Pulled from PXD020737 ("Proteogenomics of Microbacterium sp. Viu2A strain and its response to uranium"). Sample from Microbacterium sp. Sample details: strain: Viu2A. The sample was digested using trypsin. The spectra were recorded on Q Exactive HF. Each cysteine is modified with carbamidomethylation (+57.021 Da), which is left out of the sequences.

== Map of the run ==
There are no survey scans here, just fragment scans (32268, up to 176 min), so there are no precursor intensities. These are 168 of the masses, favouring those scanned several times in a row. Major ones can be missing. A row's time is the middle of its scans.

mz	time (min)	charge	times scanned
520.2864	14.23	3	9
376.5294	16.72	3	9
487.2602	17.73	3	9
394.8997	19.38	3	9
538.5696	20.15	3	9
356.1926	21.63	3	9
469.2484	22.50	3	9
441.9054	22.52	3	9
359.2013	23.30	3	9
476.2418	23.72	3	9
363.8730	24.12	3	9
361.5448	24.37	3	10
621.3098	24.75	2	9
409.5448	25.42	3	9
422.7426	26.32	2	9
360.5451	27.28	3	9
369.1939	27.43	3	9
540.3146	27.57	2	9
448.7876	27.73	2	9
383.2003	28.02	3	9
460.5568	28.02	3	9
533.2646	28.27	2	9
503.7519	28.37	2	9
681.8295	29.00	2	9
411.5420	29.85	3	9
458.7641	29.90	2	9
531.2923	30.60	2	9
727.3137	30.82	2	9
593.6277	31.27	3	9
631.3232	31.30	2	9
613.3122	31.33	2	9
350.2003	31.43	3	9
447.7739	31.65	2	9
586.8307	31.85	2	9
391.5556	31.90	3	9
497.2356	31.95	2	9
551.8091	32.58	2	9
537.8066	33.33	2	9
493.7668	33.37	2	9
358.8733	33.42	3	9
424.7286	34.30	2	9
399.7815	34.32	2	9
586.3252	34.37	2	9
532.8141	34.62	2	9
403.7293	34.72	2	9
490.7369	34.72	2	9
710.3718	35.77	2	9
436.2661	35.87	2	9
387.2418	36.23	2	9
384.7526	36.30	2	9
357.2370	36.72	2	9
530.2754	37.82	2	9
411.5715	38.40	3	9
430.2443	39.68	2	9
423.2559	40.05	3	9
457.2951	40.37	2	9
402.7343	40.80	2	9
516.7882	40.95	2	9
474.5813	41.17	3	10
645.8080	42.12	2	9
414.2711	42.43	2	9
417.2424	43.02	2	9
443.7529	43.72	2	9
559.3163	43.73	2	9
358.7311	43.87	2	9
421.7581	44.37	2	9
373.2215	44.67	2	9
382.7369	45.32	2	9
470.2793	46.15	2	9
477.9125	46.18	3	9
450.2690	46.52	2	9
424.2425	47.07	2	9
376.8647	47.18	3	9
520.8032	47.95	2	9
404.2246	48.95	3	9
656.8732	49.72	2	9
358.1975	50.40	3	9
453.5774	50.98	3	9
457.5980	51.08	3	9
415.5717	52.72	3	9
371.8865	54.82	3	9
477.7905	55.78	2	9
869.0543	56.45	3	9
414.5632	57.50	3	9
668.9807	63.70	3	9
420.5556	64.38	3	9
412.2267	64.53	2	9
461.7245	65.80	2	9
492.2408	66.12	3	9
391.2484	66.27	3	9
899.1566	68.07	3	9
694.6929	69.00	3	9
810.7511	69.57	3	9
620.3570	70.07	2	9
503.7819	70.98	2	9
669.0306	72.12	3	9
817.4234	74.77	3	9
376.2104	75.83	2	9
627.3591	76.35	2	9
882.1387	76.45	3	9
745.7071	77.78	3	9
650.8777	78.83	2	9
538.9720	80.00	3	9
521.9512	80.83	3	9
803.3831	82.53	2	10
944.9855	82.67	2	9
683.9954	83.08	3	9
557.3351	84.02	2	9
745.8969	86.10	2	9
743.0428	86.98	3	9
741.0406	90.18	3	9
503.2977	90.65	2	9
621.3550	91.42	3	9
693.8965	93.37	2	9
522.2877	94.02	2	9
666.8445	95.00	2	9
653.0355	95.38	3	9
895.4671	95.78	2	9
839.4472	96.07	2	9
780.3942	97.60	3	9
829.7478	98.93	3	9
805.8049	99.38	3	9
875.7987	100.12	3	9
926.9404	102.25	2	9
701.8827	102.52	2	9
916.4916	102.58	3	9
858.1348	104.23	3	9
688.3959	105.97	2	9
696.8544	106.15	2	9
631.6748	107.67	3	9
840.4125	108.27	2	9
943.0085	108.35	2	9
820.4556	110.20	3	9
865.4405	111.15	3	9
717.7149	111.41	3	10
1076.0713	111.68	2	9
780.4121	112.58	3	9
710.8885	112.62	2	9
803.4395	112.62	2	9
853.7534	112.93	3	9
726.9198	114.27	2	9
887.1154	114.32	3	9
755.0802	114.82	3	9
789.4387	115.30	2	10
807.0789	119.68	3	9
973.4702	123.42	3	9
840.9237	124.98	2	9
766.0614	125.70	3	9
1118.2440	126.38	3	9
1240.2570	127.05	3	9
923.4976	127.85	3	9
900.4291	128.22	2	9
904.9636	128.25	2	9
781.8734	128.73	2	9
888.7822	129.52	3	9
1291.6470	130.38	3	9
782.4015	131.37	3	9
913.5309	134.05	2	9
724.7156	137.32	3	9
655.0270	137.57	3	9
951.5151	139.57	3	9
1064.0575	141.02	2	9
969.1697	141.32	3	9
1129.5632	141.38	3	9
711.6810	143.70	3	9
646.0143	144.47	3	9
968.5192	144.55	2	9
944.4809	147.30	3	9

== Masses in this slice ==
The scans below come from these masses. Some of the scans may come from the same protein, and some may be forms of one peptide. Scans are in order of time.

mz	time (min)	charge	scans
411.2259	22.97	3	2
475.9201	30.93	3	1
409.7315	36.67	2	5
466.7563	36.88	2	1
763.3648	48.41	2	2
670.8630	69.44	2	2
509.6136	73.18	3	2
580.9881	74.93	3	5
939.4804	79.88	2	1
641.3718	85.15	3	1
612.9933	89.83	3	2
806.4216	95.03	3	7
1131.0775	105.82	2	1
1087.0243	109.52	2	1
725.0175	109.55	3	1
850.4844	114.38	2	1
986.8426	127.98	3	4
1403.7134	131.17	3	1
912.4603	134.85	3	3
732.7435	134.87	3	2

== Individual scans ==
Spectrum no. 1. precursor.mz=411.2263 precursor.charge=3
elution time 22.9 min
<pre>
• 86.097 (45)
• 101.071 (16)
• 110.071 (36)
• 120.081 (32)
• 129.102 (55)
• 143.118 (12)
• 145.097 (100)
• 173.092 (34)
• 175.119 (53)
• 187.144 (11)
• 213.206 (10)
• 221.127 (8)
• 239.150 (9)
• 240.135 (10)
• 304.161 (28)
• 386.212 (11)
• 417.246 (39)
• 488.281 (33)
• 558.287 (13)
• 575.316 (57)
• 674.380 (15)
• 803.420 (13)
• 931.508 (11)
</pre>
Peak assignments:
175.119: y(1) +R
304.161: y(2) +E
417.246: y(3) +L
488.281: y(4) +A
575.316: y(5) +S
674.380: y(6) +V
803.420: y(7) +E
931.508: y(8) +K
173.092: b(2) +TA
558.287: b(5) +QKE
145.097: a(2)
86.097: imm L/I
101.071: imm Q
Sequence: TAQKEVSALER
Conf.: 99%
Runners-up: none
Protein: ABC-F family ATP-binding cassette domain-containing protein (F6W70_14875, A0AAD3X217, Microbacterium maritypicum)

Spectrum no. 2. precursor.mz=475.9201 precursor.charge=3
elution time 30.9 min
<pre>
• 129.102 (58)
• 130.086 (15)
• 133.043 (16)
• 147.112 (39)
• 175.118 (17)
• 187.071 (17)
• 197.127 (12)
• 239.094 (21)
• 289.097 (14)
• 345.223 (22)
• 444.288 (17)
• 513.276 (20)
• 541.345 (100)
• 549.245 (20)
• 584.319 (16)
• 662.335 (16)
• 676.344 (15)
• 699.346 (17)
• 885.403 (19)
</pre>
Peak assignments:
175.118: y(1) +R
345.223: y(3) +VA
444.288: y(4) +V
541.345: y(5) +P
513.276: b(4)
584.319: b(5) +A
699.346: b(6) +D
885.403: b(8) +AD
187.071: int. AD
197.127: int. PV
Sequence: RLENADADPVVAR
Conf.: 99%
Runners-up: none
Protein: LacI family transcriptional regulator (NMQ05_12705, A0ACD4B3A1, Microbacterium maritypicum)

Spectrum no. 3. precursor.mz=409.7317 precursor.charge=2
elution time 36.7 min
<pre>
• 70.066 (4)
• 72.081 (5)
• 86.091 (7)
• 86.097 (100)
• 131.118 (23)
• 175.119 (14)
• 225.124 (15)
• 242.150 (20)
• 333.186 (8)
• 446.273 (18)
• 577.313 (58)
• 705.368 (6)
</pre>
Peak assignments:
175.119: y(1) +R
333.186: y(3) +AS
446.273: y(4) +L
577.313: y(5) +M
705.368: y(6) +Q
242.150: b(2) +IQ
225.124: b(2)-NH3
86.097: imm L/I
Sequence: IQMLASR
Conf.: 99%
Runners-up: none
Protein: Ribosome hibernation promoting factor (raiA, A0AAD3X458, Microbacterium maritypicum)

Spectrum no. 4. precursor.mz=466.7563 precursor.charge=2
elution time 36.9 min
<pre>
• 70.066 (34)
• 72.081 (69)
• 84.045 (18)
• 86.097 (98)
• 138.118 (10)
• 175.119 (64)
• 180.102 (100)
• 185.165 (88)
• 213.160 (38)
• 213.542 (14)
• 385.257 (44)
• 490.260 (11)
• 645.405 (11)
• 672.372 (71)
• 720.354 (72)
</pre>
Peak assignments:
175.119: y(1) +R
490.260: y(4) +SLD
720.354: y(6) +TE
213.160: b(2) +VL
185.165: a(2)
72.081: imm V
84.045: imm E-H2O
86.097: imm L/I
Sequence: VLTESLDR
Conf.: 90%
Runners-up: none
Protein: Class I SAM-dependent RNA methyltransferase (F6W70_15270, A0AAD3X3B6, Microbacterium maritypicum)

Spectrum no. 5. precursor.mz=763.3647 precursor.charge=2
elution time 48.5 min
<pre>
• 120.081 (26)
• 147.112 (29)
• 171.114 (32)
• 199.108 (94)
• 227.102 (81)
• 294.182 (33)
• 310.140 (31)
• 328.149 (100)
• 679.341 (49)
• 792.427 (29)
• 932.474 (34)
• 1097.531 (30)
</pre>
Peak assignments:
147.112: y(1) +K
294.182: y(2) +F
679.341: y(6)
792.427: y(7) +I
1097.531: y(10) +TGM[Oxidation]
199.108: b(2) +TP
328.149: b(3) +E
310.140: b(3)-H2O
171.114: a(2)
227.102: int. PE
120.081: imm F
Sequence: TPETTGM[Oxidation]IGAEQFK
Conf.: 99%
Runners-up: none
Protein: Phosphoglycerate dehydrogenase (serA, A0ACD4B1K4, Microbacterium maritypicum)

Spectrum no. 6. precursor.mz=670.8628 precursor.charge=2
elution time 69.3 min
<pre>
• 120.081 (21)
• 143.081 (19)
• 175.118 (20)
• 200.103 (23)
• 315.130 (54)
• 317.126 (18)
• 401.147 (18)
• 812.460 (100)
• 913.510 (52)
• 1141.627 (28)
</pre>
Peak assignments:
175.118: y(1) +R
812.460: y(7)
913.510: y(8) +T
1141.627: y(10) +DL
200.103: b(2) +AQ
315.130: b(3) +D
Sequence: AQDLTPGQLLER
Conf.: 90%
Runners-up: none
Protein: ABC-F family ATP-binding cassette domain-containing protein (F6W70_14875, A0AAD3X217, Microbacterium maritypicum)

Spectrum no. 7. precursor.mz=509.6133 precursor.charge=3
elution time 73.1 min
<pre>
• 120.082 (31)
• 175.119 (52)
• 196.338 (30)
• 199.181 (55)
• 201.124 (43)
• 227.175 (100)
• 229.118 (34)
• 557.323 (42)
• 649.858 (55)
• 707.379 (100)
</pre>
Peak assignments:
175.119: y(1) +R
557.323: y(10)++
649.858: y(12)++ +NA
707.379: y(13)++ +D
229.118: b(2) +LD
201.124: a(2)
Sequence: LDNAAVGELRELAR
Conf.: 90%
Runners-up: none
Protein: Putative polyprenyl synthetase (MLI01_10950, A0A4Y4B729, Microbacterium maritypicum)

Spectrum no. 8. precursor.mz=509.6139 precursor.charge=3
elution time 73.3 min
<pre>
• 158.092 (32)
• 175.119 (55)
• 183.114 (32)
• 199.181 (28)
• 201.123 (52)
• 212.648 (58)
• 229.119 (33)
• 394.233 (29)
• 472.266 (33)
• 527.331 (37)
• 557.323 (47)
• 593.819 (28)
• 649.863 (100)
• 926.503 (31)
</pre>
Same precursor as scan 7 and at about the same time. The peaks in common include scan 7's b(2), y(1), y(10)++ and y(12)++.
Peak assignments:
175.119: y(1) +R
472.266: y(8)++
557.323: y(10)++ +AV
649.863: y(12)++ +NA
229.119: b(2) +LD
158.092: y(1)-NH3
926.503: y(8)-NH3
201.123: a(2)
Sequence: LDNAAVGELRELAR
Conf.: 90%
Runners-up: none
Protein: Putative polyprenyl synthetase (MLI01_10950, A0A4Y4B729, Microbacterium maritypicum)

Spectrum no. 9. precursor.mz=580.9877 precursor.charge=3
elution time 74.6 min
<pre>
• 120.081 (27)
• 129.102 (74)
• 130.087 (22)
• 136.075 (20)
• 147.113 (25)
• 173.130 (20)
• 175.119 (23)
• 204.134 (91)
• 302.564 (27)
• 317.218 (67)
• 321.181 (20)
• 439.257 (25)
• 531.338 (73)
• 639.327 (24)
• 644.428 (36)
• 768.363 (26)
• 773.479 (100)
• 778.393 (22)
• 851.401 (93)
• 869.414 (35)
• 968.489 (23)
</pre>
Peak assignments:
147.113: y(1) +K
204.134: y(2) +G
317.218: y(3) +I
644.428: y(6) +LTL
773.479: y(7) +E
639.327: b(6)
768.363: b(7) +E
869.414: b(8) +T
968.489: b(9) +V
129.102: y(1)-H2O
130.087: y(1)-NH3
851.401: b(8)-H2O
Sequence: NGRVPDETVELTLIGK
Conf.: 99%
Runners-up: none
Protein: Ribosome hibernation promoting factor (raiA, A0AAD3X458, Microbacterium maritypicum)

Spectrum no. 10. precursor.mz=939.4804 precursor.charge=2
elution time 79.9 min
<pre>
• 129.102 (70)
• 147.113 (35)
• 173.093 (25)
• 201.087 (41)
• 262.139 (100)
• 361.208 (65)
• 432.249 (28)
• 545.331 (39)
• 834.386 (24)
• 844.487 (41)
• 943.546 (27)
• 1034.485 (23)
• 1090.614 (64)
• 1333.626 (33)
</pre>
Peak assignments:
147.113: y(1) +K
262.139: y(2) +D
361.208: y(3) +V
432.249: y(4) +A
545.331: y(5) +L
943.546: y(9)
1090.614: y(10) +F
201.087: b(2) +AE
1034.485: b(10)
1333.626: b(13) +ALD
129.102: y(1)-H2O
173.093: a(2)
Sequence: AEATDGDKFVALDLAVDK
Conf.: 99%
Runners-up: none
Protein: Ribosome hibernation promoting factor (raiA, A0AAD3X458, Microbacterium maritypicum)

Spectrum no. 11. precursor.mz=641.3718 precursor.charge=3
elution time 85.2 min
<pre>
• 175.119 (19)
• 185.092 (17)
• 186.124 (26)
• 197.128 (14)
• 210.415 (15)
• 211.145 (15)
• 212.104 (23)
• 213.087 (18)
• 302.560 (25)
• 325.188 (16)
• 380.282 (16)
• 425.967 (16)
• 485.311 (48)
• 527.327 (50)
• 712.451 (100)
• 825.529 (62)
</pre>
Peak assignments:
175.119: y(1) +R
527.327: y(5)
712.451: y(7) +GK
825.529: y(8) +I
197.128: b(2) +VP
185.092: int. PD-CO
186.124: int. GK
213.087: int. PD
Sequence: VPDETVELTLIGKGPVVR
Conf.: 90%
Runners-up: none
Protein: Ribosome hibernation promoting factor (raiA, A0AAD3X458, Microbacterium maritypicum)

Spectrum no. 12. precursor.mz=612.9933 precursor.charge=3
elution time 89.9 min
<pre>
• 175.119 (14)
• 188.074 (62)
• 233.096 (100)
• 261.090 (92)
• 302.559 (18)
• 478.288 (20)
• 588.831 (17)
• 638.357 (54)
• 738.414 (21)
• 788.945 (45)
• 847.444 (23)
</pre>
Peak assignments:
175.119: y(1) +R
478.288: y(3) +RF
588.831: y(11)++
638.357: y(12)++ +V
738.414: y(14)++ +SI
788.945: y(15)++ +T
261.090: b(2) +ME
847.444: y(7)-NH3
233.096: a(2)
Sequence: METSIVGVGVGITDRFR
Conf.: 90%
Runners-up: none
Protein: Ribosome hibernation promoting factor (raiA, A0AAD3X458, Microbacterium maritypicum)

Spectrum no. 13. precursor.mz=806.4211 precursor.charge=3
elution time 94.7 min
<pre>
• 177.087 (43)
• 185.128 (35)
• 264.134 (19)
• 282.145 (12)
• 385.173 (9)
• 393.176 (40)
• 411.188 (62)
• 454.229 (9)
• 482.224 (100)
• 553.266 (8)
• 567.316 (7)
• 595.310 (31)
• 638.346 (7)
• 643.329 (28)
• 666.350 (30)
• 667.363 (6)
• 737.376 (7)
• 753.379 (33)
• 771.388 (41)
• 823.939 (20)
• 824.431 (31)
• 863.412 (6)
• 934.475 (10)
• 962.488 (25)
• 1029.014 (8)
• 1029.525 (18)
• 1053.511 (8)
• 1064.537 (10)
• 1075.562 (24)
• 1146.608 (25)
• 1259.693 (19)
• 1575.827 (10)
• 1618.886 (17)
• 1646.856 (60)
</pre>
Peak assignments:
177.087: y(2) +AS
771.388: y(8)
643.329: b(5)
863.412: b(7) +YG
962.488: b(8) +V
1075.562: b(9) +I
1146.608: b(10) +A
1259.693: b(11) +L
1575.827: b(14) +STQ
1646.856: b(15) +A
823.939: b(15)++
1029.014: b(19)++
1064.537: b(20)++ +A
753.379: y(8)-H2O
824.431: y(9)-H2O
1053.511: y(11)-H2O
185.128: int. IA
264.134: int. PPS-H2O
282.145: int. PPS
385.173: int. PSEA
411.188: int. PPSE
482.224: int. PPSEA
595.310: int. PPSEAL
Sequence: RKGWDYGVIALSTQAPPSEALAS
Conf.: 99%
Runners-up: none
Protein: Ribosome hibernation promoting factor (raiA, A0AAD3X458, Microbacterium maritypicum)

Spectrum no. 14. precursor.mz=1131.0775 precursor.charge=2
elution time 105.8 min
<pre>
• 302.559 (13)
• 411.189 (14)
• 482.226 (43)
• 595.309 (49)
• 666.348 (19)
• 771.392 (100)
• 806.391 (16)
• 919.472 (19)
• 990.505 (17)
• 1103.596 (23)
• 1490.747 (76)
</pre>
Compared with scan 13, the neutral mass is about 156.10 Da lighter. Shared peaks include that scan's y(8). Shifted by that mass: that scan's b(8) to 806.391 (b(7) here), b(9) to 919.472 (b(8) here), b(10) to 990.505 (b(9) here), b(11) to 1103.596 (b(10) here), b(15) to 1490.747 (b(14) here).
Peak assignments:
771.392: y(8)
806.391: b(7)
919.472: b(8) +I
990.505: b(9) +A
1103.596: b(10) +L
1490.747: b(14)
411.189: int. PPSE
482.226: int. PPSEA
595.309: int. PPSEAL
Sequence: KGWDYGVIALSTQAPPSEALAS
Conf.: 60%
Runners-up: none
Protein: Ribosome hibernation promoting factor (raiA, A0AAD3X458, Microbacterium maritypicum), if the peptide is right

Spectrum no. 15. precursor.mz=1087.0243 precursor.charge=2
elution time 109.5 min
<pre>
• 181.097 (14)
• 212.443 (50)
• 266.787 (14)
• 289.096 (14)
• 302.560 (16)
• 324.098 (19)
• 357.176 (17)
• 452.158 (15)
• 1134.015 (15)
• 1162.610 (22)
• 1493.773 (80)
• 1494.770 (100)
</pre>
Peak assignments:
1162.610: y(11)
1493.773: y(14) +PYA
324.098: b(2) +YC
452.158: b(3) +Q
357.176: int. QLD
1494.770: y(14) M+1
Sequence: YCQLDPYAGAQLALAEAYR
Conf.: 60%
Runners-up: none
Protein: Phosphoribosylformylglycinamidine synthase subunit PurL (purL, A0AAJ5VBL7, Microbacterium maritypicum), if the peptide is right

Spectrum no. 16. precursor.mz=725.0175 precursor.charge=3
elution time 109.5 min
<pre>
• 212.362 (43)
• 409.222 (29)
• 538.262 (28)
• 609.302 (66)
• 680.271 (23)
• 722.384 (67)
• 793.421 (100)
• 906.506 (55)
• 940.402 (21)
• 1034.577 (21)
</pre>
Peak assignments:
409.222: y(3) +AYR
538.262: y(4) +E
609.302: y(5) +A
722.384: y(6) +L
793.421: y(7) +A
906.506: y(8) +L
1034.577: y(9) +Q
680.271: b(5)
940.402: b(7) +PY
Sequence: YCQLDPYAGAQLALAEAYR
Conf.: 99%
Runners-up: none
Protein: Phosphoribosylformylglycinamidine synthase subunit PurL (purL, A0AAJ5VBL7, Microbacterium maritypicum)

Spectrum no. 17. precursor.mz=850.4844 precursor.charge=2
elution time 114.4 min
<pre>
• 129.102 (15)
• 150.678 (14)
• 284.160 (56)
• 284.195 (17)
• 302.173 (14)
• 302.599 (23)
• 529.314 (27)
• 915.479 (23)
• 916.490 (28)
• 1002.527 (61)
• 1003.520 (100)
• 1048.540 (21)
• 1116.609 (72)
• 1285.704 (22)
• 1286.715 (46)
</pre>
Peak assignments:
529.314: y(5)
915.479: y(9)
1002.527: y(10) +S
1285.704: y(13) +GLI
302.173: b(3) +STL
284.160: b(3)-H2O
Sequence: STLLGLISGTVEPTVGR
Conf.: 90%
Runners-up: none
Protein: ABC-F family ATP-binding cassette domain-containing protein (F6W70_14875, A0AAD3X217, Microbacterium maritypicum)

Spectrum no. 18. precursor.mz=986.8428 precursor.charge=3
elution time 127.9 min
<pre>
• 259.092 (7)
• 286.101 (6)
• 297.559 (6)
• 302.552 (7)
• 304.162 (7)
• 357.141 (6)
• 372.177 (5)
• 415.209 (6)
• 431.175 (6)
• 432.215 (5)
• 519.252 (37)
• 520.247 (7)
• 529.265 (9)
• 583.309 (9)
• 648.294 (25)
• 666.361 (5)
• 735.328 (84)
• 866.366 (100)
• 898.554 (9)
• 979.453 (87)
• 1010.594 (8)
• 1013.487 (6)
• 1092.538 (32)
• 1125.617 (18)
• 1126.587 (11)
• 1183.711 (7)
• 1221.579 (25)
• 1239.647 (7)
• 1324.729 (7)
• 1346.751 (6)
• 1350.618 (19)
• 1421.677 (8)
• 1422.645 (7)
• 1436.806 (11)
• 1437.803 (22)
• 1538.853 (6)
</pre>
Peak assignments:
304.162: y(2) +ER
432.215: y(3) +Q
519.252: y(4) +S
648.294: y(5) +E
735.328: y(6) +S
866.366: y(7) +M
979.453: y(8) +L
1092.538: y(9) +I
1221.579: y(10) +E
1350.618: y(11) +E
1421.677: y(12) +A
529.265: b(5)
1010.594: b(9)
1125.617: b(10) +D
1436.806: b(13) +PTL
259.092: int. EE
372.177: int. EEI
431.175: int. TAEE
Sequence: VSLDNVLLRDPTLTAEEILMSESQER
Conf.: 99%
Runners-up: none
Protein: Phosphoribosylformylglycinamidine synthase subunit PurL (purL, A0AAJ5VBL7, Microbacterium maritypicum)

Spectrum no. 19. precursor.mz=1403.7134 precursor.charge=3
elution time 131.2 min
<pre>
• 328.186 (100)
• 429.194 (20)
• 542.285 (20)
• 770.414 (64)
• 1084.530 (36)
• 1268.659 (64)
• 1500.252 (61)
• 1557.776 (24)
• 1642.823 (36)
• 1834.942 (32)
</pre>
Peak assignments:
770.414: y(7)
1084.530: y(10) +QAD
328.186: b(3) +IVD
542.285: b(5) +VD
1268.659: b(13)
429.194: int. VDVD
Sequence: IVDVDPSTVAVDGPVYDRPVAYPTWIDALQADAAENLPR
Conf.: 60%
Runners-up: none
Protein: Phosphoribosylformylglycinamidine synthase subunit PurL (purL, A0AAJ5VBL7, Microbacterium maritypicum), if the peptide is right

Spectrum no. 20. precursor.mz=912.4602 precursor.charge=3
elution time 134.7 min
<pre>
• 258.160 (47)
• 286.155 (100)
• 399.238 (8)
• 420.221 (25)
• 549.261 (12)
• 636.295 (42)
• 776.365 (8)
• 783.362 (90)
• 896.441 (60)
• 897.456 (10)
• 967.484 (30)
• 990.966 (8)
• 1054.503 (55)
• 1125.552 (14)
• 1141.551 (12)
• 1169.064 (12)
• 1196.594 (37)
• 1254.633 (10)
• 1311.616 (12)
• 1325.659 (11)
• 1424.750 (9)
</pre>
Peak assignments:
420.221: y(4)
549.261: y(5) +E
636.295: y(6) +S
783.362: y(7) +F
896.441: y(8) +L
967.484: y(9) +A
1054.503: y(10) +S
1125.552: y(11) +A
1196.594: y(12) +A
1311.616: y(13) +D
1169.064: y(22)++
286.155: b(2) +VW
399.238: b(3) +L
1424.750: b(12)
258.160: a(2)
Sequence: VWLNEIIERDGVDAASALFSESTGR
Conf.: 99%
Runners-up: none
Protein: Phosphoribosylformylglycinamidine synthase subunit PurL (purL, A0AAJ5VBL7, Microbacterium maritypicum)

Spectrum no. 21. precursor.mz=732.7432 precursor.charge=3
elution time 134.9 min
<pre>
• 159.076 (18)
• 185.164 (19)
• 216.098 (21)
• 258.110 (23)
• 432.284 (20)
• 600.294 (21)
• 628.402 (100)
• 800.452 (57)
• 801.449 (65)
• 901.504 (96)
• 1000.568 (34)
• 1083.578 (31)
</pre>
Peak assignments:
432.284: y(4)
628.402: y(6) +PV
800.452: y(8) +GD
901.504: y(9) +T
1000.568: y(10) +V
159.076: b(2) +SA
216.098: b(3) +G
600.294: b(7)
1083.578: b(12)
258.110: int. GEA
Sequence: SAGADVVLIGEALVTGDPVATLK
Conf.: 90%
Runners-up: none
Protein: indole-3-glycerol-phosphate synthase (trpC1, A0A4Y4B577, Microbacterium maritypicum)

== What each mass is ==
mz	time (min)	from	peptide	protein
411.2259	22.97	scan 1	TAQKEVSALER	ABC-F family ATP-binding cassette domain-containing protein (A0AAD3X217)
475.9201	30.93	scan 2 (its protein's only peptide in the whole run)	RLENADADPVVAR	LacI family transcriptional regulator (A0ACD4B3A1) (rests on one peptide)
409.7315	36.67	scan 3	IQMLASR	raiA
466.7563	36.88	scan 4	VLTESLDR	Class I SAM-dependent RNA methyltransferase (A0AAD3X3B6)
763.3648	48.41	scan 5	TPETTGM[Oxidation]IGAEQFK	serA
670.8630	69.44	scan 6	AQDLTPGQLLER	ABC-F family ATP-binding cassette domain-containing protein (A0AAD3X217)
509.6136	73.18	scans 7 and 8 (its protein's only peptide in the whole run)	LDNAAVGELRELAR	Putative polyprenyl synthetase (A0A4Y4B729) (rests on one peptide)
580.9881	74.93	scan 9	NGRVPDETVELTLIGK	raiA
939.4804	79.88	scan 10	AEATDGDKFVALDLAVDK	raiA
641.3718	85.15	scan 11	VPDETVELTLIGKGPVVR	raiA
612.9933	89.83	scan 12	METSIVGVGVGITDRFR	raiA
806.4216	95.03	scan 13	RKGWDYGVIALSTQAPPSEALAS	raiA
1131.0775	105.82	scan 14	KGWDYGVIALSTQAPPSEALAS (uncertain)	raiA, if the peptide is right
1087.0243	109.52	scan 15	YCQLDPYAGAQLALAEAYR (uncertain)	purL, if the peptide is right
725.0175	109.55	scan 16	YCQLDPYAGAQLALAEAYR	purL
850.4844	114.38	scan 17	STLLGLISGTVEPTVGR	ABC-F family ATP-binding cassette domain-containing protein (A0AAD3X217)
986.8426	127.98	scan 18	VSLDNVLLRDPTLTAEEILMSESQER	purL
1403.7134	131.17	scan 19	IVDVDPSTVAVDGPVYDRPVAYPTWIDALQADAAENLPR (uncertain)	purL, if the peptide is right
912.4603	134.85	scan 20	VWLNEIIERDGVDAASALFSESTGR	purL
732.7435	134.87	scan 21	SAGADVVLIGEALVTGDPVATLK	trpC1

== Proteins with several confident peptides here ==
- Scans 1, 6 and 17: 3 peptides of ABC-F family ATP-binding cassette domain-containing protein (F6W70_14875, A0AAD3X217, Microbacterium maritypicum). These scans cover residues 331-347, 393-404 and 541-551 of its 607 residues.
- Scans 3, 9, 10, 11, 12 and 13: 6 peptides of Ribosome hibernation promoting factor (raiA, A0AAD3X458, Microbacterium maritypicum). These scans cover residues 1-17, 27-33, 48-86 and 196-218 of its 218 residues. Scan 14 may belong here too.
- Scans 16, 18 and 20: 3 peptides of Phosphoribosylformylglycinamidine synthase subunit PurL (purL, A0AAJ5VBL7, Microbacterium maritypicum). These scans cover residues 313-338, 490-508 and 681-705 of its 776 residues. Scans 15 and 19 may belong here too.